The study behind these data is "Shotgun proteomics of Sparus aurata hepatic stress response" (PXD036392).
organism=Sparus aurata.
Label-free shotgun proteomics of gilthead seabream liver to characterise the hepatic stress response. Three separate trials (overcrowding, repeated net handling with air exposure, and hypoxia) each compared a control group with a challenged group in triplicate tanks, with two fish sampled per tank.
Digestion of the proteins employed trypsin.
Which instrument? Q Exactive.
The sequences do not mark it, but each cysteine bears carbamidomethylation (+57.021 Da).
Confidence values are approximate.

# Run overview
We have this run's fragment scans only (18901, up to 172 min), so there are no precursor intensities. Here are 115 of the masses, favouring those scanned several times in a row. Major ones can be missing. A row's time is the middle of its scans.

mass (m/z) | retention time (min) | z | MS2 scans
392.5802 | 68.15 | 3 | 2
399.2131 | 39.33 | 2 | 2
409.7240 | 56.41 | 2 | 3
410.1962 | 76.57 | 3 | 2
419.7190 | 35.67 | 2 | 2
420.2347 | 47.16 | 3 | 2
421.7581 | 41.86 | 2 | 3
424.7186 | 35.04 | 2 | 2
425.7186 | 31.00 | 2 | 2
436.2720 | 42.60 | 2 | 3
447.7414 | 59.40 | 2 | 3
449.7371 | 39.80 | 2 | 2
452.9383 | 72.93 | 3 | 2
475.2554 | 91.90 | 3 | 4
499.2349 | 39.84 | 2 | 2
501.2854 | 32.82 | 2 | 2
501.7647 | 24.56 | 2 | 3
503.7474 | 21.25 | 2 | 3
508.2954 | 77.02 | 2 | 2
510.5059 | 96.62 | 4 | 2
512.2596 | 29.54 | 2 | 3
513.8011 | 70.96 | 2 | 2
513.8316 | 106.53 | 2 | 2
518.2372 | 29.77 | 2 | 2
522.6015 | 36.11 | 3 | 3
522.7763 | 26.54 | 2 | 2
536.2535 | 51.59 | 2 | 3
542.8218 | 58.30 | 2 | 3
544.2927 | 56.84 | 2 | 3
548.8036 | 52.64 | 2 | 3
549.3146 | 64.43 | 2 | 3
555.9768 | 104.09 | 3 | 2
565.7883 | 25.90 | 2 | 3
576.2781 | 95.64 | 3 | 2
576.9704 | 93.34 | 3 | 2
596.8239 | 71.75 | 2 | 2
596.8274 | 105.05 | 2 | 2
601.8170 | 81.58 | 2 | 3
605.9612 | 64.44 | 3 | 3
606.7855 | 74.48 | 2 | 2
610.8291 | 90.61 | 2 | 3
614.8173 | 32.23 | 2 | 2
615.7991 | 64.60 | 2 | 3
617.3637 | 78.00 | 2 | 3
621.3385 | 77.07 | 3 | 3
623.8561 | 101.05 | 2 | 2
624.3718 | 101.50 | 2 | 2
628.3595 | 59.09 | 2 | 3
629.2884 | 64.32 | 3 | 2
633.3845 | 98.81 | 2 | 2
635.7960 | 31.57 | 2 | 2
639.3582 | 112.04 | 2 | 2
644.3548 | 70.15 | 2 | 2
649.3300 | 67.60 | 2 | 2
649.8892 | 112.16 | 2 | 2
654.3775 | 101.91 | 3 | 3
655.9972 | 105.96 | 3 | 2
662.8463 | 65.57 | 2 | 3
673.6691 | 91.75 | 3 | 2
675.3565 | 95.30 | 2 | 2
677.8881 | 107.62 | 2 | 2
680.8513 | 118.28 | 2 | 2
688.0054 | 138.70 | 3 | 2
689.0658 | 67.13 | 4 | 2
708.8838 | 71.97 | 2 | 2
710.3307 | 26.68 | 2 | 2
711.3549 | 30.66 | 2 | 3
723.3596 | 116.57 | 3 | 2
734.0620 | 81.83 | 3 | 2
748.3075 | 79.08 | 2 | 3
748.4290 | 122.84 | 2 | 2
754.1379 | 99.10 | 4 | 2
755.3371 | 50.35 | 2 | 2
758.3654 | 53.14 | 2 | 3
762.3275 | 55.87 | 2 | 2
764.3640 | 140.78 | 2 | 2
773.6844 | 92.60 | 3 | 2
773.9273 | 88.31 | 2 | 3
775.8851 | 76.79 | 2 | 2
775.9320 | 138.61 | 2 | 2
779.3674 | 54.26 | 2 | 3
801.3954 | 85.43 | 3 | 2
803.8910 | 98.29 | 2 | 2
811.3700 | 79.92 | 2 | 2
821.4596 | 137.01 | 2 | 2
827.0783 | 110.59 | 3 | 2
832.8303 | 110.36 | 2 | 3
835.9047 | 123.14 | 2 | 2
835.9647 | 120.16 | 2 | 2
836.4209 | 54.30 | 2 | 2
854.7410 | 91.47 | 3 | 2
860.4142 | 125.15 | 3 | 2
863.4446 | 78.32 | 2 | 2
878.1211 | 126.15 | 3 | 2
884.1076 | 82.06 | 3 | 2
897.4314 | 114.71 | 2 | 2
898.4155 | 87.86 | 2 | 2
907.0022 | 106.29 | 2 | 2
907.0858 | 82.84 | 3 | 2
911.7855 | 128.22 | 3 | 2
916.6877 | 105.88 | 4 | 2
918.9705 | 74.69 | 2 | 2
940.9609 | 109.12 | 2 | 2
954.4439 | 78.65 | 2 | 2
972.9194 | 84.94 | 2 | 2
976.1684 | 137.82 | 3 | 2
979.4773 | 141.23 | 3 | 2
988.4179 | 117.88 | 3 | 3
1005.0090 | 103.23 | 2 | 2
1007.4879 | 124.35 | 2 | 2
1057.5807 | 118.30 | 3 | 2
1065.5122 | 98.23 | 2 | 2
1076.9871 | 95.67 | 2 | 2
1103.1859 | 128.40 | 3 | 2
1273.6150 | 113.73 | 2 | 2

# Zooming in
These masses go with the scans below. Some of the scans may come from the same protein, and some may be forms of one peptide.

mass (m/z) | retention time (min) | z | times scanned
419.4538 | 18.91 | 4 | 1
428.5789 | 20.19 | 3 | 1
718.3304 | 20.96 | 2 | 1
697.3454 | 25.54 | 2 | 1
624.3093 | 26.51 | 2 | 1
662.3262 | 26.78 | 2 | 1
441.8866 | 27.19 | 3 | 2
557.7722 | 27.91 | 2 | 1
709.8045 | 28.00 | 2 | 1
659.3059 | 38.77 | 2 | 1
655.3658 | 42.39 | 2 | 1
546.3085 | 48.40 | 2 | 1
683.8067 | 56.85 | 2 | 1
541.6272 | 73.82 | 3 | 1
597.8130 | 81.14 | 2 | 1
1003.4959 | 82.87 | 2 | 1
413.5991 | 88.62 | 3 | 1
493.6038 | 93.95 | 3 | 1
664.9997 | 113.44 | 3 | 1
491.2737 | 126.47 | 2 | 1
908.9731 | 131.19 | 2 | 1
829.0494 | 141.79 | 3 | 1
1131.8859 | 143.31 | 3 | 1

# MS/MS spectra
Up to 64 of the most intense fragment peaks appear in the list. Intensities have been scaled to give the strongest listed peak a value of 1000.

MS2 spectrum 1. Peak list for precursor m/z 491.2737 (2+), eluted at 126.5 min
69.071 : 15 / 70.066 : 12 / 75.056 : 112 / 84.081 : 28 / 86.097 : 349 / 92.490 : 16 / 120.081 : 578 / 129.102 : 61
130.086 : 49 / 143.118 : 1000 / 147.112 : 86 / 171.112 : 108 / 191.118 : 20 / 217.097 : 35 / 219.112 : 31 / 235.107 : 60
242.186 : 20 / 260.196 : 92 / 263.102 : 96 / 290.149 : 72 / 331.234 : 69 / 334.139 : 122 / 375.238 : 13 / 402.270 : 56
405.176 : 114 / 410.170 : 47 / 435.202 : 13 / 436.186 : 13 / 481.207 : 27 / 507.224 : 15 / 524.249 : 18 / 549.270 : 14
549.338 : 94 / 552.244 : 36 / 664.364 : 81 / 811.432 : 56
Fragment matches:
84.081,immonium K-NH3
86.097,immonium L/I
120.081,immonium F
129.102,y1-H2O
130.086,y1-NH3
143.118,a2
147.112,y1
171.112,b2
191.118,internal-FA-CO
219.112,internal-FA
235.107,internal-FD-CO
242.186,y2-H2O
260.196,y2
263.102,internal-FD
290.149,internal-FAA
331.234,y3
334.139,internal-DFA
402.270,y4
405.176,internal-DFAA
410.170,internal-FDF
481.207,internal-FDFA
549.338,y5
664.364,y6
811.432,y7
Potential peptides:
- GIFDFAALK	very high
Source protein: Phosphoglucomutase 1 (efcab7, A0A671W698)

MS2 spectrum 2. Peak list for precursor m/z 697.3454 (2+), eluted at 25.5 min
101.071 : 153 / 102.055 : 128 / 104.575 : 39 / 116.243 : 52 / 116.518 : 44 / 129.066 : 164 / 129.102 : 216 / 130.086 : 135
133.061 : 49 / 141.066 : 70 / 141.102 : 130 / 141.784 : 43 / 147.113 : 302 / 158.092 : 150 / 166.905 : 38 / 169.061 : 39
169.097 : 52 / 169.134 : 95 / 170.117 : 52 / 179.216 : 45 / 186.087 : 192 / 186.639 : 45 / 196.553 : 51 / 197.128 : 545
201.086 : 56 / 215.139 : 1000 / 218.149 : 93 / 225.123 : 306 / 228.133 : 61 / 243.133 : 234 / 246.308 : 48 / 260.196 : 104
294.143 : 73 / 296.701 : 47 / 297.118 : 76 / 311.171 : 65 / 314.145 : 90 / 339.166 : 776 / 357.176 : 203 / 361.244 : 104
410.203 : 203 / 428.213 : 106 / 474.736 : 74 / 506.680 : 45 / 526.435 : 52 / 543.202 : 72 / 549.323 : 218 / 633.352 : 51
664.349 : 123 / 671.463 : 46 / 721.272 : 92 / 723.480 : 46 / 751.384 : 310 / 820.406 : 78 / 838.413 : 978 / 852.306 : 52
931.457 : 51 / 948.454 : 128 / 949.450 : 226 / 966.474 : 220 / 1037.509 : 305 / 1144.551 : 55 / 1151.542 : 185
Fragment matches:
101.071,immonium Q
102.055,a1
129.102,y1-H2O
130.086,y1-NH3
147.113,y1
158.092,internal-NA-CO
186.087,internal-NA
215.139,a2
225.123,b2-H2O
228.133,internal-IN
243.133,b2
260.196,y2
314.145,internal-NAQ
339.166,b3-H2O
357.176,b3
361.244,y3
410.203,b4-H2O
428.213,b4
474.736,y9-H2O²⁺
549.323,y5
664.349,y6
751.384,y7
820.406,y8-H2O
838.413,y8
948.454,y9-H2O
949.450,y9-NH3
966.474,y9
1037.509,y10
1151.542,y11
Potential peptides:
- EINAQSSDSTTLK	very high
Source protein: Serpin peptidase inhibitor, clade G (C1 inhibitor), member 1 (serping1, A0A671X2S7)

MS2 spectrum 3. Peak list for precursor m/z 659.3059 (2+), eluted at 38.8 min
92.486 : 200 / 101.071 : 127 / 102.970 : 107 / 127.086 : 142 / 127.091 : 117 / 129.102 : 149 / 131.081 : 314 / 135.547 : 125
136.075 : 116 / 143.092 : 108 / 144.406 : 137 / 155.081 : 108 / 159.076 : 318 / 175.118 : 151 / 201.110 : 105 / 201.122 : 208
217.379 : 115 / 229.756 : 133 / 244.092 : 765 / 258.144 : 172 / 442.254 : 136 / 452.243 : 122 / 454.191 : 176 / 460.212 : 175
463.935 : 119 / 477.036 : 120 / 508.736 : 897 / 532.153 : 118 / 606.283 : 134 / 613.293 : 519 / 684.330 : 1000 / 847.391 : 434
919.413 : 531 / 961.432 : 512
Fragment matches:
101.071,a2
131.081,internal-AS-CO
136.075,immonium Y
159.076,internal-AS
175.118,y1
244.092,b3
454.191,b5-NH3
613.293,y5
684.330,y6
847.391,y7
961.432,y8
Potential peptides:
- AGDINYASSTYR	very high
Source protein: Arsenite methyltransferase (zgc:153372, A0A671XKW9)

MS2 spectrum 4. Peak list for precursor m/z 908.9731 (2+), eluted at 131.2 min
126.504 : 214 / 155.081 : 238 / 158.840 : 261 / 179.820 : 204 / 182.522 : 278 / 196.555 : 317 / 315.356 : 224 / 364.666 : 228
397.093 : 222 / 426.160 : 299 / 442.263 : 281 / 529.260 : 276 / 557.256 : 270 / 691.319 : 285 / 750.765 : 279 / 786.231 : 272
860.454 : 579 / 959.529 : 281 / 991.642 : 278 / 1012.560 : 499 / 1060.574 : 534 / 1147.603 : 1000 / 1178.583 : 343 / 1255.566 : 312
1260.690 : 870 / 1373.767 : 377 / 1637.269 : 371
Fragment matches:
426.160,b5-H2O
529.260,a6
557.256,b6
860.454,y8
959.529,y9
1060.574,y10
1147.603,y11
1260.690,y12
1373.767,y13
Potential peptides:
- EDGAAILSTVSTIAQNAR	high
Source protein: NADH-ubiquinone oxidoreductase 75 kDa subunit, mitochondrial (NDUFS1, A0A671UI22)

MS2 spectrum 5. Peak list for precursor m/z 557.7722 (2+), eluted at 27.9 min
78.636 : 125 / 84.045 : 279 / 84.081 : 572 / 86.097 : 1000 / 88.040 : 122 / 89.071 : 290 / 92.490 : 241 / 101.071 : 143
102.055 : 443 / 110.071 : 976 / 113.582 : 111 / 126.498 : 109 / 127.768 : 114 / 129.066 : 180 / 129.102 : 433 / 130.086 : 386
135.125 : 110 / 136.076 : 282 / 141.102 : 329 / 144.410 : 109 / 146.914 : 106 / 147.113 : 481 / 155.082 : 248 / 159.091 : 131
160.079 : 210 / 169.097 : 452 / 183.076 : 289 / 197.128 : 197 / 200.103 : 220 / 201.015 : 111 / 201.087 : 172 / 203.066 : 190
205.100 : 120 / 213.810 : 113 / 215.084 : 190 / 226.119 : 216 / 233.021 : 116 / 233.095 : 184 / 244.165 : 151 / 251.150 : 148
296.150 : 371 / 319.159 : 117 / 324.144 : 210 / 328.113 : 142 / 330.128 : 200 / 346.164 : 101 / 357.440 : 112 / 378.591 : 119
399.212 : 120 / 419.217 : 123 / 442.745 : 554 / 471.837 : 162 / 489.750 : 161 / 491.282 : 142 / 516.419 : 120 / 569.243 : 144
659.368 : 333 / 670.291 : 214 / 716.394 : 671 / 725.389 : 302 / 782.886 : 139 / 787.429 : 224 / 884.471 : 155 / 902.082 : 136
Fragment matches:
84.081,immonium K-NH3
86.097,immonium L/I
88.040,a1
129.102,y1-H2O
130.086,y1-NH3
147.113,y1
203.066,a2
226.119,internal-PAG
328.113,b3
442.745,y10²⁺
491.282,y5
659.368,y7
716.394,y8
787.429,y9
Potential peptides:
- DDPAGPAGSISK	very high
Source protein: Ubiquitin carboxyl-terminal hydrolase (MINDY1, A0A671UN52)

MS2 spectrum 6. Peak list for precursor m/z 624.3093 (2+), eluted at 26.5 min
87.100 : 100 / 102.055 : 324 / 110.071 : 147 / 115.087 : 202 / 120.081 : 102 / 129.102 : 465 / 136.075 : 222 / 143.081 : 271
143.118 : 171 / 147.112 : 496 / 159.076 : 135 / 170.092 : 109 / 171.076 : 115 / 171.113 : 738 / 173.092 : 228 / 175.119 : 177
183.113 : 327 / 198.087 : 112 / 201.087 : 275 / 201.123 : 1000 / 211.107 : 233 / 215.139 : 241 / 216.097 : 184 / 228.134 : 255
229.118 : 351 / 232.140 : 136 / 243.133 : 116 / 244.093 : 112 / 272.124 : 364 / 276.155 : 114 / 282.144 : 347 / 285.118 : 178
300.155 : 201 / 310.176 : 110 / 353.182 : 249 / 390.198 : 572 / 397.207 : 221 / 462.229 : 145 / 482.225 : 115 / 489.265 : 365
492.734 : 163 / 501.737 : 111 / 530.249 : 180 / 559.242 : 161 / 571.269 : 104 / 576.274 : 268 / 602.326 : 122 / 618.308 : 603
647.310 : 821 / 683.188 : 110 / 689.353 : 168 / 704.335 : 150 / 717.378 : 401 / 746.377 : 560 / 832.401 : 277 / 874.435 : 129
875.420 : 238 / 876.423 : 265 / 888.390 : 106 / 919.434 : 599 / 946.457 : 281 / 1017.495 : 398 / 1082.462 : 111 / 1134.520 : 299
Fragment matches:
102.055,immonium E
129.102,y1-H2O
143.118,a2
147.112,y1
171.113,b2
198.087,internal-GGT-H2O
216.097,internal-GGT
228.134,b3
276.155,y2
390.198,y3
489.265,y4
501.737,y9-H2O²⁺
530.249,y10-H2O²⁺
618.308,y5
717.378,y6
832.401,y7
919.434,y8
1134.520,y11
Potential peptides:
- IGGTSDVEVNEK	very high
Source protein: 60 kDa heat shock protein, mitochondrial (HSPD1, A0A671YK64)

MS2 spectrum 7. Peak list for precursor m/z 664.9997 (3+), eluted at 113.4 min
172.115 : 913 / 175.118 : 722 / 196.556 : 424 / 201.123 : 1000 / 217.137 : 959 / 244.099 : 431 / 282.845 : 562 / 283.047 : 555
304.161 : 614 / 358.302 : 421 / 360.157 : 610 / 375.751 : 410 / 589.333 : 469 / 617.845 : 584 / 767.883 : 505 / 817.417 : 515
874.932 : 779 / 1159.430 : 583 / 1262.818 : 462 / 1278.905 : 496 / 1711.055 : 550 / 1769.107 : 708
Fragment matches:
175.118,y1
217.137,a2
304.161,y2
360.157,b3
767.883,y12²⁺
817.417,y13²⁺
874.932,y14²⁺
Potential peptides:
- MIDVIAYSWRVPEEER	high
Source protein: Glutathione S-transferase rho (LOC115579343, A0A671U158)

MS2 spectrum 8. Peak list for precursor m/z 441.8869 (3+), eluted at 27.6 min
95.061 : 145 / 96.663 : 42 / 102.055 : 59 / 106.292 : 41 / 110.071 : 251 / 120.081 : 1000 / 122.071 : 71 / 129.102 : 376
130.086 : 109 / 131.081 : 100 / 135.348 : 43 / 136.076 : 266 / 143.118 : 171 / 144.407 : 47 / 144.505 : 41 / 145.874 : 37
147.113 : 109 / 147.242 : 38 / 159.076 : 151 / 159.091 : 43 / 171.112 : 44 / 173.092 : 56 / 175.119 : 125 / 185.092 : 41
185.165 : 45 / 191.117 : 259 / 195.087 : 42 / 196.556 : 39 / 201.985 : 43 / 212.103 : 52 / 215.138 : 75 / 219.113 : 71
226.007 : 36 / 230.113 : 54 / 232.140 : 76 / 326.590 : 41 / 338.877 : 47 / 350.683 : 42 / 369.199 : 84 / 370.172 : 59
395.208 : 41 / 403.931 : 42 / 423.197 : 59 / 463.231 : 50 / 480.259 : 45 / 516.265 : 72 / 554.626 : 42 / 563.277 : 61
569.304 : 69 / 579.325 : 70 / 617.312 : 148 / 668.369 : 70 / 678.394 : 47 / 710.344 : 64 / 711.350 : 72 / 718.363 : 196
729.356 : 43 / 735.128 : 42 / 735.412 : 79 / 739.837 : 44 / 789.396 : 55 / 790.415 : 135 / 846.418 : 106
Fragment matches:
110.071,immonium H
120.081,immonium F
131.081,internal-AS-CO
159.076,internal-AS
173.092,internal-AT
175.119,y1
191.117,a2
195.087,internal-HG
212.103,internal-ASA-H2O
219.113,b2
230.113,internal-ASA
232.140,y2
350.683,y6-H2O²⁺
369.199,y3
395.208,y7²⁺
516.265,y4
617.312,y5
718.363,y6
789.396,y7
846.418,y8
Potential peptides:
- FASATGATTFHGR	very high
Source protein: Small ribosomal subunit protein uS2 (rpsa, Q4QY71)

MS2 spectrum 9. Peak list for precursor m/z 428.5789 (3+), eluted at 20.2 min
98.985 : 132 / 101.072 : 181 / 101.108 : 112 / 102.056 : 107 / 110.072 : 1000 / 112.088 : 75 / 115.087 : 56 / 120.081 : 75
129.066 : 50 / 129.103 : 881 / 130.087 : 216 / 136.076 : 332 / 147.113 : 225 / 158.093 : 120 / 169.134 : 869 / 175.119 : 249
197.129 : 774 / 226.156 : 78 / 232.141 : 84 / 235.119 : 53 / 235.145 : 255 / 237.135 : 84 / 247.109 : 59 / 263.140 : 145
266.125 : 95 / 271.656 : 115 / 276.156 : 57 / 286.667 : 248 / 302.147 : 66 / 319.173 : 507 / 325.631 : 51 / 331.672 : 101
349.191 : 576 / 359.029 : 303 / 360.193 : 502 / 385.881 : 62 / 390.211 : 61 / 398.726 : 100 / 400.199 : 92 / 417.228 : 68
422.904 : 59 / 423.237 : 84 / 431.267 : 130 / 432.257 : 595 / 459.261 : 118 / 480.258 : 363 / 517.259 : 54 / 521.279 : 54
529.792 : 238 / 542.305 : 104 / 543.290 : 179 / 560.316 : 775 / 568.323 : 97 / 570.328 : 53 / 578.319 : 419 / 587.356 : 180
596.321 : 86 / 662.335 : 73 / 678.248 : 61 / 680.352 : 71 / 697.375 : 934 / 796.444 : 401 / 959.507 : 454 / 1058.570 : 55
Fragment matches:
101.072,immonium Q
101.108,a1
110.072,immonium H
112.088,immonium R-NH3
136.076,immonium Y
158.093,y1-NH3
169.134,internal-PV-CO
175.119,y1
197.129,internal-PV
226.156,b2
232.141,y2
235.145,internal-VY-CO
237.135,internal-VH
263.140,internal-VY
266.125,internal-HQ
271.656,y5-H2O²⁺
302.147,y3-NH3
319.173,y3
349.191,y6²⁺
360.193,internal-PVY
385.881,y10³⁺
390.211,y7-NH3²⁺
398.726,y7²⁺
400.199,internal-YVH
422.904,prec-NH3³⁺
423.237,prec-NH3³⁺ iso1
432.257,y4
459.261,internal-PVYV
480.258,y8²⁺
521.279,y9-NH3²⁺
529.792,y9²⁺
542.305,y5-H2O
543.290,y5-NH3
560.316,y5
570.328,b5-NH3
578.319,y10²⁺
587.356,b5
596.321,internal-PVYVH
680.352,y6-NH3
697.375,y6
796.444,y7
959.507,y8
1058.570,y9
Potential peptides:
- KPVYVHQISGR	very high
Source protein: a variant or close relative of Zgc:136439 (zgc:136439, A0A671V241)

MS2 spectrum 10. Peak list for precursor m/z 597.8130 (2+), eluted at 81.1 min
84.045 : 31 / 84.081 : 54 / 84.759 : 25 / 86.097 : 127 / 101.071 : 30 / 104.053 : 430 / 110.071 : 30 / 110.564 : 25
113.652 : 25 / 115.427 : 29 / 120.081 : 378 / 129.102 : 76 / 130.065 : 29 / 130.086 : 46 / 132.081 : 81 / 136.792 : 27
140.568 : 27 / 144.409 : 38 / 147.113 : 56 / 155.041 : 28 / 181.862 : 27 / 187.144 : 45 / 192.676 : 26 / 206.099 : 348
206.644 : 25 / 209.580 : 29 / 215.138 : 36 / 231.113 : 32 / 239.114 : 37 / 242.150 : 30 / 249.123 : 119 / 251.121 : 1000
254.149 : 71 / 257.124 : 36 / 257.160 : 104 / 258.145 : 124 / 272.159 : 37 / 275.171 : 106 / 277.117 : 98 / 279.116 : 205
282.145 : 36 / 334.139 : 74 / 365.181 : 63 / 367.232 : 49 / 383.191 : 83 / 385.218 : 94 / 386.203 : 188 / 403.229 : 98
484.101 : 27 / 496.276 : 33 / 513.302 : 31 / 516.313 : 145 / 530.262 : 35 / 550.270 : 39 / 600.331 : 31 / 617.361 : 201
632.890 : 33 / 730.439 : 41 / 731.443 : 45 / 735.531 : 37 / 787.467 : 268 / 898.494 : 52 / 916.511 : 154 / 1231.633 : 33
Fragment matches:
84.045,immonium E-H2O
84.081,immonium K-NH3
86.097,immonium L/I
101.071,immonium Q
104.053,immonium M
120.081,immonium F
129.102,y1-H2O
130.086,y1-NH3
147.113,y1
187.144,internal-LT-CO
215.138,internal-LT
242.150,internal-LQ
249.123,internal-FE-CO
251.121,a2
254.149,internal-GLT-H2O
257.124,internal-QQ
257.160,y2-H2O
258.145,y2-NH3
272.159,internal-GLT
275.171,y2
277.117,internal-FE
279.116,b2
334.139,internal-FEG
385.218,y3-H2O
386.203,y3-NH3
403.229,y3
516.313,y4
600.331,y5-NH3
617.361,y5
730.439,y6
787.467,y7
898.494,y8-H2O
916.511,y8
Potential peptides:
- MFEGLTLQQK	very high
Source protein: a variant or close relative of Glutathione S-transferase rho (LOC115579343, A0A671U158)

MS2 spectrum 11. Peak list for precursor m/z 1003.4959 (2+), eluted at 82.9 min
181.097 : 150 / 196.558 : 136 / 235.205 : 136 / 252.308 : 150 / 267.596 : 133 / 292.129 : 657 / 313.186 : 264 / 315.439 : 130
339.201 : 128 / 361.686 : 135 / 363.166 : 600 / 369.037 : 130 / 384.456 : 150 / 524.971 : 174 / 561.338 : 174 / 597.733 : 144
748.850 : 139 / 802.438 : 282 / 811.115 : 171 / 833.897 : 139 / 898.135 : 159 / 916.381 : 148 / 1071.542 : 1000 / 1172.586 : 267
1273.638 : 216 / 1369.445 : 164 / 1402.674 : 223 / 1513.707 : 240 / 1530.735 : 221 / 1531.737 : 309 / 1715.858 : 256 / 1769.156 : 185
Fragment matches:
292.129,b2
313.186,internal-QAI
363.166,b3
802.438,y8
1071.542,y11
1172.586,y12
1273.638,y13
1402.674,y14
1513.707,y15-NH3
1530.735,y15
1531.737,y15 iso1
Potential peptides:
- YQAIQETTPGDLELAGGSR	high
Source protein: Lysophosphatidylcholine acyltransferase 2 (LPCAT2, J7HDA8)

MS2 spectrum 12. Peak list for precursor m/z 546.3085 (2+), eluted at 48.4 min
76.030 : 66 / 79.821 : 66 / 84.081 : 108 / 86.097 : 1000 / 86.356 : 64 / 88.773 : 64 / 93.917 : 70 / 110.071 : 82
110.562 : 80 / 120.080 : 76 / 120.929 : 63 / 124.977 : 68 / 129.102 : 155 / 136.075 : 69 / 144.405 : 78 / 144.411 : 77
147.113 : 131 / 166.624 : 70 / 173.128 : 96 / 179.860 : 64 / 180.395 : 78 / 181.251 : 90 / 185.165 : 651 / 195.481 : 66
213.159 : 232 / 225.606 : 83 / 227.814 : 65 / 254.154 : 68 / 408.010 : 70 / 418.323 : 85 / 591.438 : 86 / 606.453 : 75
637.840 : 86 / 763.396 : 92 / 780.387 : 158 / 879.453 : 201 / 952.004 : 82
Fragment matches:
84.081,immonium K-NH3
86.097,immonium L/I
129.102,y1-H2O
136.075,immonium Y
147.113,y1
185.165,a2
213.159,b2
780.387,y6
879.453,y7
Potential peptides:
- IVVYNNELK	high
Source protein: Arsenite methyltransferase (zgc:153372, A0A671XKW9)

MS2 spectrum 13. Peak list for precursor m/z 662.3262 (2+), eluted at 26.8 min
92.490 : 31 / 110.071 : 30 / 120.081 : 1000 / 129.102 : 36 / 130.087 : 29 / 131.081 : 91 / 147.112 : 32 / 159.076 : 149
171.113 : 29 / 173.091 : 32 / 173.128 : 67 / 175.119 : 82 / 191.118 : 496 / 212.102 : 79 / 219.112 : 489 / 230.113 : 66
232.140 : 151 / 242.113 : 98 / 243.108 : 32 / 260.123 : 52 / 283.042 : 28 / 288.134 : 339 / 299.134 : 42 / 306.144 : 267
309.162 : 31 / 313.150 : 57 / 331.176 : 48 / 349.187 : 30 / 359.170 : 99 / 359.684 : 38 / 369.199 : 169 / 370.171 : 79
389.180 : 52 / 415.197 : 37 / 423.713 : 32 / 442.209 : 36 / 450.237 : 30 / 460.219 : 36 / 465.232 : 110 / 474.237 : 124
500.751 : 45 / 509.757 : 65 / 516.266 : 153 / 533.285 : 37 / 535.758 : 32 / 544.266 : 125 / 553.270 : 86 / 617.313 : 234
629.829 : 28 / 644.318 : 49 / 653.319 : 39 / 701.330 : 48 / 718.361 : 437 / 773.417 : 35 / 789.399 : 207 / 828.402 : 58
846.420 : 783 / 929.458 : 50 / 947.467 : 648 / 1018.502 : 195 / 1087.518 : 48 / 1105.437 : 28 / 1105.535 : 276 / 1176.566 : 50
The same neutral mass as scan 8, in a different charge state. Recurring here: that scan's y1, y2, y3, y4, y5, y6, y7 and y8.
Fragment matches:
110.071,immonium H
120.081,immonium F
131.081,internal-AS-CO
159.076,internal-AS
173.091,internal-AT
175.119,y1
191.118,a2
212.102,internal-ASA-H2O
219.112,b2
230.113,internal-ASA
232.140,y2
242.113,internal-SAT-H2O
260.123,internal-SAT
288.134,b3-H2O
306.144,b3
359.170,b4-H2O
359.684,y6²⁺
369.199,y3
415.197,y8-NH3²⁺
423.713,y8²⁺
460.219,b5-H2O
465.232,y9-H2O²⁺
474.237,y9²⁺
500.751,y10-H2O²⁺
509.757,y10²⁺
516.266,y4
544.266,y11-H2O²⁺
553.270,y11²⁺
617.313,y5
653.319,prec-H2O²⁺
701.330,y6-NH3
718.361,y6
789.399,y7
828.402,y8-H2O
846.420,y8
929.458,y9-H2O
947.467,y9
1018.502,y10
1087.518,y11-H2O
1105.535,y11
1176.566,y12
Potential peptides:
- FASATGATTFHGR	very high
Source protein: Small ribosomal subunit protein uS2 (rpsa, Q4QY71)

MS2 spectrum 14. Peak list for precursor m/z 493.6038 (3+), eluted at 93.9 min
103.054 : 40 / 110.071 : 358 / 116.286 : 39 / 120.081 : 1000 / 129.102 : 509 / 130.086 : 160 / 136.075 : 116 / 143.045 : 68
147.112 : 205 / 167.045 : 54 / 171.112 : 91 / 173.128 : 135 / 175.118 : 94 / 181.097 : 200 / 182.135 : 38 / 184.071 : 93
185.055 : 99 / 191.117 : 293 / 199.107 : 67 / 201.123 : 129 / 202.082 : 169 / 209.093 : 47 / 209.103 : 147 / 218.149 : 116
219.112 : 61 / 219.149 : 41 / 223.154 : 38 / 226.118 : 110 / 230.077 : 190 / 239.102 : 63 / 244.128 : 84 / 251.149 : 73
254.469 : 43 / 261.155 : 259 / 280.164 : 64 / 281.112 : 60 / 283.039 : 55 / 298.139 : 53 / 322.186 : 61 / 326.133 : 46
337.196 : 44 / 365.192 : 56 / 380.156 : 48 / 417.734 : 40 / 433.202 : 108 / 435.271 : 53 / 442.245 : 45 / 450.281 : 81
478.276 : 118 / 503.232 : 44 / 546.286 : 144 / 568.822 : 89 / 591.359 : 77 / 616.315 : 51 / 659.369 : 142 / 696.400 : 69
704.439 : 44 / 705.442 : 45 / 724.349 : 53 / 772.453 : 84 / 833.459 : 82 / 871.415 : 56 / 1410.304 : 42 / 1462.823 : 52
Fragment matches:
110.071,immonium H
129.102,y1-H2O
130.086,y1-NH3
147.112,y1
202.082,a2
230.077,b2
244.128,y2-NH3
261.155,y2
322.186,internal-AHL
326.133,b3-NH3
365.192,internal-GVAH
433.202,y4
435.271,internal-AHLL
546.286,y5
568.822,y11²⁺
659.369,y6
772.453,y7
Potential peptides:
- NDLGVAHLLLGDNK	very high
Source protein: Un-named hu7910 (A0A671WG63)

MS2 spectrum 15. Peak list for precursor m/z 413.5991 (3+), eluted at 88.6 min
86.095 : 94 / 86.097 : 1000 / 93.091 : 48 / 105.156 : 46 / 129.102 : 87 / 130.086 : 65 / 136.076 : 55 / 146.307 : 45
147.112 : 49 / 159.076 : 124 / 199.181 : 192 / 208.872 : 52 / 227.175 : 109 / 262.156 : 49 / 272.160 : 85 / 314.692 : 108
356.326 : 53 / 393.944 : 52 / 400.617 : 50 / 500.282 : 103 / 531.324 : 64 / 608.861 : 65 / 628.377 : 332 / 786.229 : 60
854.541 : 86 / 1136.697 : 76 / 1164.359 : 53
Fragment matches:
86.097,immonium L/I
129.102,y1-H2O
130.086,y1-NH3
147.112,y1
159.076,b2
199.181,internal-LI-CO
227.175,internal-LI
272.160,b3
314.692,y5²⁺
531.324,y4
628.377,y5
854.541,y7
Potential peptides:
- TGLILLPLRDK	very high
Source protein: Desmoplakin (DSP, A0A671Y523)

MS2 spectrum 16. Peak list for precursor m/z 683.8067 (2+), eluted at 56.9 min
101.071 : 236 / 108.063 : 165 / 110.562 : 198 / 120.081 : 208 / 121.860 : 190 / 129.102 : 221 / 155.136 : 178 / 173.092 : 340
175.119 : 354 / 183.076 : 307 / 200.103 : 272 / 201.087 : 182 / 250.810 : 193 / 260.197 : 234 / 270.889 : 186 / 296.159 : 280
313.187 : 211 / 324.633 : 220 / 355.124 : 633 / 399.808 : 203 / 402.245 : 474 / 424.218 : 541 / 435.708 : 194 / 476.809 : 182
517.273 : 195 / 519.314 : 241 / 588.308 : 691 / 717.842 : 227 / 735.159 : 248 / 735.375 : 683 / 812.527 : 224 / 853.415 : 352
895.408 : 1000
Fragment matches:
101.071,immonium Q
120.081,immonium F
173.092,a2
175.119,y1
183.076,b2-H2O
201.087,b2
355.124,b4-H2O
402.245,y3
517.273,y4
588.308,y5
735.375,y6
895.408,y7
Potential peptides:
- EAGDVCFADVQR	very high
Source protein: Serine/arginine-rich splicing factor 9 (SRSF9, A0A671XML5)

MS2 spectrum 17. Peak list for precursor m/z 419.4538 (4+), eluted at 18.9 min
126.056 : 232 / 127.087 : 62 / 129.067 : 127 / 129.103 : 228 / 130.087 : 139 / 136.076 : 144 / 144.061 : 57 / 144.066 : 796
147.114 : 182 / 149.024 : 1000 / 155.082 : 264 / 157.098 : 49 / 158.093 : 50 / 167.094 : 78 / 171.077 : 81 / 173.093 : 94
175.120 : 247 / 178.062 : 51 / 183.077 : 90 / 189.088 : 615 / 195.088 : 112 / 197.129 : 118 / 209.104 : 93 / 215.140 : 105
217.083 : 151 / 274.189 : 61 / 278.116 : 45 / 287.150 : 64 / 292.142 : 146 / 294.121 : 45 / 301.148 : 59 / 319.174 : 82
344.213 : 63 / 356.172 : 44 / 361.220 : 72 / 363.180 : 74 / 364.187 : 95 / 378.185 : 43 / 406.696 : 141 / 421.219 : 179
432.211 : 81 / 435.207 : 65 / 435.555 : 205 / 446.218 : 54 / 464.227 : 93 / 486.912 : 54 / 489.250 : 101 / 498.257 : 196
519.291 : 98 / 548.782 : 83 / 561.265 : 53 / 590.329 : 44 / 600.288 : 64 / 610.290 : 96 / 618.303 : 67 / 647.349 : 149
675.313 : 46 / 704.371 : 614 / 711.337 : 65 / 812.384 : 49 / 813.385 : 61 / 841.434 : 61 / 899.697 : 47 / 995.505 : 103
Fragment matches:
158.093,y1-NH3
175.120,y1
189.088,a2
217.083,b2
274.189,y2
292.142,internal-PGH
361.220,y3
363.180,internal-PGHA
421.219,y9²⁺
435.555,y14³⁺
464.227,internal-PGHAT
486.912,y16³⁺
489.250,y11-H2O²⁺
498.257,y11²⁺
519.291,y5
548.782,y12²⁺
590.329,y6
647.349,y7
704.371,y8
841.434,y9
995.505,y11
Potential peptides:
- DTPGHATPGHGGATGSVR	very high
Source protein: Splicing factor 3B subunit 1 (SF3B1, A0A671YK81)

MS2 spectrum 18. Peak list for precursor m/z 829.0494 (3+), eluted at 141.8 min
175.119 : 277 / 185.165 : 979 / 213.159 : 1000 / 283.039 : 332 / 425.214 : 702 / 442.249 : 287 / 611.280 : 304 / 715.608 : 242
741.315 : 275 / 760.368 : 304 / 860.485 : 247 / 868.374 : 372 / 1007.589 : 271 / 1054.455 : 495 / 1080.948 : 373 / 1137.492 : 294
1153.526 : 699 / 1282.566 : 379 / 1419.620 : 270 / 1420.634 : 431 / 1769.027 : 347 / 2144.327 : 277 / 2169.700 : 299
Fragment matches:
175.119,y1
185.165,a2
213.159,b2
425.214,y3
611.280,y5
868.374,y7
1054.455,y8
1153.526,y9
1282.566,y10
1419.620,y11
1420.634,y11 iso1
Potential peptides:
- VLIFDDSFEHEVWQEADSYR	high
Source protein: Un-named hu7910 (A0A671WG63)

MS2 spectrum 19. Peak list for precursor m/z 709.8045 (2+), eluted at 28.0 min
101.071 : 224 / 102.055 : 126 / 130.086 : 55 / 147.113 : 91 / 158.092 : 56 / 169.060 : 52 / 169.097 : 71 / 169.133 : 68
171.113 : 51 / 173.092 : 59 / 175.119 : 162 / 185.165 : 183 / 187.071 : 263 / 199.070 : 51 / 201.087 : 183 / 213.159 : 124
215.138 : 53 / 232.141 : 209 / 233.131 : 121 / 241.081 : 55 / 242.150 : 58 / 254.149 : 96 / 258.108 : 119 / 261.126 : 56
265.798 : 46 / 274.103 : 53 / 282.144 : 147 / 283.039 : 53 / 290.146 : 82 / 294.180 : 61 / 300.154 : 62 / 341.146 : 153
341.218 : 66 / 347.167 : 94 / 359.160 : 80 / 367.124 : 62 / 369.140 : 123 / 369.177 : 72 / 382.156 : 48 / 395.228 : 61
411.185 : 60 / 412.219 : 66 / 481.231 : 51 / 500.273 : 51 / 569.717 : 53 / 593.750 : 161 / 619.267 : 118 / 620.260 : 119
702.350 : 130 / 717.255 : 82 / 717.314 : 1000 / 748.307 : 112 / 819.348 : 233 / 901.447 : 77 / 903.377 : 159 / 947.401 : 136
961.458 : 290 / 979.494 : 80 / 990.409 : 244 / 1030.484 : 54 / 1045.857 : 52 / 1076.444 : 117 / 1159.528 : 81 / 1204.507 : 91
Fragment matches:
102.055,a1
158.092,y1-NH3
169.060,b2-H2O
175.119,y1
187.071,b2
232.141,y2
274.103,internal-ESG
282.144,b3-H2O
300.154,b3
341.146,internal-GEPG
347.167,y3
359.160,y7²⁺
411.185,b4-H2O
620.260,y6
717.314,y7
903.377,y9
990.409,y10
Potential peptides:
- EGLESGEPGTDDGR	very high
Source protein: Un-named hu7910 (A0A671WG63)

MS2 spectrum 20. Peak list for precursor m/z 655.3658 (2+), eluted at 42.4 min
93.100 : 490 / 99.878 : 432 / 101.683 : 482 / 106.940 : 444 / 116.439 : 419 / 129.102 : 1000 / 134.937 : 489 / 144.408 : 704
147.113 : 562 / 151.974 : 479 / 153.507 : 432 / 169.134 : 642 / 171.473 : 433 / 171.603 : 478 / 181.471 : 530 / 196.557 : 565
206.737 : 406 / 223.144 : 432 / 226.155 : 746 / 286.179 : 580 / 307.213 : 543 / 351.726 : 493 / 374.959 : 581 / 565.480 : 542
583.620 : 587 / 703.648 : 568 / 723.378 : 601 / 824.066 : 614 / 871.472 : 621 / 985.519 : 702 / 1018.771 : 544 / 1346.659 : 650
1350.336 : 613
Fragment matches:
226.155,b2
307.213,b3-H2O
723.378,y6
985.519,y8
Potential peptides:
- KPVYVYQISGR	moderate
Source protein: Zgc:136439 (zgc:136439, A0A671V241), if the peptide is right

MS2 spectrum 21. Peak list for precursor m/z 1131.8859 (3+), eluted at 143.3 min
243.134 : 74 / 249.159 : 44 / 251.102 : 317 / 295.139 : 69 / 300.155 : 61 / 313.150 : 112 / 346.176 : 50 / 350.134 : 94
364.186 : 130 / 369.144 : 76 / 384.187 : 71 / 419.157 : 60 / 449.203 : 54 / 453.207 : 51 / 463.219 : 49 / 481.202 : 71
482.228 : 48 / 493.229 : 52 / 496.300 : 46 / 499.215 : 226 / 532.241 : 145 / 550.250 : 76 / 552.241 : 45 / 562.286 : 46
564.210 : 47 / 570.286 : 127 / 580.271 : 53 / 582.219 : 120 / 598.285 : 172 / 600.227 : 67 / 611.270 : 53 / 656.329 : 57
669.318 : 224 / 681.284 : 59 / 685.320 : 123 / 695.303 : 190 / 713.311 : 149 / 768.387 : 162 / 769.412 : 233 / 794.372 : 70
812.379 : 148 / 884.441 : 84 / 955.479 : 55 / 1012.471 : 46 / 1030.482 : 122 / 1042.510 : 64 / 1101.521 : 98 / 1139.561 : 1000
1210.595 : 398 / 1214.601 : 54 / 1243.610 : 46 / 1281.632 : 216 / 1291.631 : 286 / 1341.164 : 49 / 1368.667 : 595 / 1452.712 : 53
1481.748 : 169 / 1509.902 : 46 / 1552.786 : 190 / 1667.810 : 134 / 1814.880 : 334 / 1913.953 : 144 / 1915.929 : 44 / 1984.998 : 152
Fragment matches:
243.134,internal-IE
251.102,b2
295.139,internal-PSQ-H2O
300.155,internal-IEG
313.150,internal-PSQ
346.176,b3-H2O
350.134,internal-EGY
364.186,b3
384.187,internal-PSQA
449.203,internal-EGYV
463.219,internal-YIEG
493.229,b4
496.300,y4
499.215,internal-PSQAD
532.241,b5-H2O
550.250,b5
570.286,y10²⁺
598.285,internal-PSQADV
656.329,y5
685.320,a6
695.303,b6-H2O
713.311,b6
768.387,y15-NH3²⁺
769.412,y6
794.372,b7-H2O
812.379,b7
884.441,y7
955.479,y8
1042.510,y9
1139.561,y10
1210.595,y11
1281.632,y12
1291.631,y25²⁺
1341.164,y26²⁺
1368.667,y13
1481.748,y14
1552.786,y15
1667.810,y16
1814.880,y17
1913.953,y18
1984.998,y19
Potential peptides:
- SYIEGYVPSQADVAVFDAISAAPSADLCHALR	very high
Source protein: Elongation factor 1-beta (EEF1B2, A0A671YXD7)

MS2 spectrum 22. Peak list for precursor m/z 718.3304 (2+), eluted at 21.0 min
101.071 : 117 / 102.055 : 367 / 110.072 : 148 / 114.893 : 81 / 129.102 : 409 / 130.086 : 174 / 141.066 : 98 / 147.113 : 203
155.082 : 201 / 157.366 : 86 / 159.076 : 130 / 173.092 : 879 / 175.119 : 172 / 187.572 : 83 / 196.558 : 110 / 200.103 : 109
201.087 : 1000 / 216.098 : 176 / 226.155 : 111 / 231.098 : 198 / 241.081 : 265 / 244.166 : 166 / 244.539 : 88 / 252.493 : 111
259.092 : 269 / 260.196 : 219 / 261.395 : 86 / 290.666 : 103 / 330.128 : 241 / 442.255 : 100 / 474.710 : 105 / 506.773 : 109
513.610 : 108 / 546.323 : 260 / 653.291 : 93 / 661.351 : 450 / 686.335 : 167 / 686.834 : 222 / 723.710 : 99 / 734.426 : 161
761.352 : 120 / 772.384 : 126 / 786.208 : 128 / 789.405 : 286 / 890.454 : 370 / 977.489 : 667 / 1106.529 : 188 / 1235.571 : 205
Fragment matches:
101.071,immonium Q
102.055,immonium E
129.102,y1-H2O
130.086,y1-NH3
141.066,internal-SA-H2O
147.113,y1
159.076,internal-SA
173.092,a2
200.103,internal-AQ
201.087,b2
231.098,internal-EE-CO
241.081,internal-EE-H2O
259.092,internal-EE
260.196,y2
330.128,b3
546.323,y5
661.351,y6
772.384,y7-NH3
789.405,y7
890.454,y8
977.489,y9
1106.529,y10
1235.571,y11
Potential peptides:
- AEEESTQDSAQLK	very high
Source protein: ATP binding cassette subfamily C member 12 (ABCC12, A0A671TKU0)

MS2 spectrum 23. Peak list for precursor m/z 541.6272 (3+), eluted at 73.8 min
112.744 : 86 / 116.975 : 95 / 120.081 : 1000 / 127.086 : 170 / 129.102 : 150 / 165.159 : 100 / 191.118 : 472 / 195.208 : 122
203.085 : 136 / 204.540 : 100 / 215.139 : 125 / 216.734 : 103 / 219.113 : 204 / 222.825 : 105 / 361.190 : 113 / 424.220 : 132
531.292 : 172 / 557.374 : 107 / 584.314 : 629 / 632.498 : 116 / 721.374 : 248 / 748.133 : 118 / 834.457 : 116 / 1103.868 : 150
Fragment matches:
120.081,immonium F
191.118,a2
215.139,internal-TL
219.113,b2
361.190,y6²⁺
531.292,y9²⁺
584.314,y5
721.374,y6
834.457,y7
Potential peptides:
- AFETLVQLHPQSPR	high
Source protein: Un-named hu7910 (A0A671WG63)

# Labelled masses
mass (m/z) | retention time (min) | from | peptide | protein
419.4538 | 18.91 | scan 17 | DTPGHATPGHGGATGSVR | SF3B1
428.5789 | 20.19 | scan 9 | KPVYVHQISGR | a variant or close relative of Zgc:136439 (A0A671V241)
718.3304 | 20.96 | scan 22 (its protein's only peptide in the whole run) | AEEESTQDSAQLK | ABCC12 (rests on one peptide)
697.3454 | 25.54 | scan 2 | EINAQSSDSTTLK | serping1
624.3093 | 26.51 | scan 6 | IGGTSDVEVNEK | HSPD1
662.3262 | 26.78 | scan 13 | FASATGATTFHGR | rpsa
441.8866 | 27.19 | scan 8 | FASATGATTFHGR | rpsa
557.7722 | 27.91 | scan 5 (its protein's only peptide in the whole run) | DDPAGPAGSISK | MINDY1 (rests on one peptide)
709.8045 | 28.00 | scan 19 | EGLESGEPGTDDGR | Un-named hu7910 (A0A671WG63)
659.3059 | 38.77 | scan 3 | AGDINYASSTYR | Arsenite methyltransferase (A0A671XKW9)
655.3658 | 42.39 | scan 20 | KPVYVYQISGR (uncertain) | Zgc:136439 (A0A671V241), if the peptide is right
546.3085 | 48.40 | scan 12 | IVVYNNELK | Arsenite methyltransferase (A0A671XKW9)
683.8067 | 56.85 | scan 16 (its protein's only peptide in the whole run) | EAGDVCFADVQR | SRSF9 (rests on one peptide)
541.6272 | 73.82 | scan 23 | AFETLVQLHPQSPR | Un-named hu7910 (A0A671WG63)
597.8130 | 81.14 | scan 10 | MFEGLTLQQK | a variant or close relative of Glutathione S-transferase rho (A0A671U158)
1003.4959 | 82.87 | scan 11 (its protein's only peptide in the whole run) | YQAIQETTPGDLELAGGSR | LPCAT2 (rests on one peptide)
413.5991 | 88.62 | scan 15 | TGLILLPLRDK | DSP
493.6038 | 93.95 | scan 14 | NDLGVAHLLLGDNK | Un-named hu7910 (A0A671WG63)
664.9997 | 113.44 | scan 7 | MIDVIAYSWRVPEEER | Glutathione S-transferase rho (A0A671U158)
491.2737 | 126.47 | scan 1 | GIFDFAALK | efcab7
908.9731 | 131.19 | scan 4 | EDGAAILSTVSTIAQNAR | NDUFS1
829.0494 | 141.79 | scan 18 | VLIFDDSFEHEVWQEADSYR | Un-named hu7910 (A0A671WG63)
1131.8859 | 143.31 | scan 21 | SYIEGYVPSQADVAVFDAISAAPSADLCHALR | EEF1B2

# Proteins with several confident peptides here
- Scans 3 and 12: 2 peptides of Arsenite methyltransferase (zgc:153372, A0A671XKW9). These scans cover residues 236-244 and 247-258 of its 362 residues.
- Scans 7 and 10: 2 peptides of Glutathione S-transferase rho (LOC115579343, A0A671U158) or of its close relatives.
- Scans 14, 18, 19 and 23: 4 peptides of Un-named hu7910 (A0A671WG63). These scans cover residues 358-371, 453-466, 508-521 and 711-730 of its 753 residues.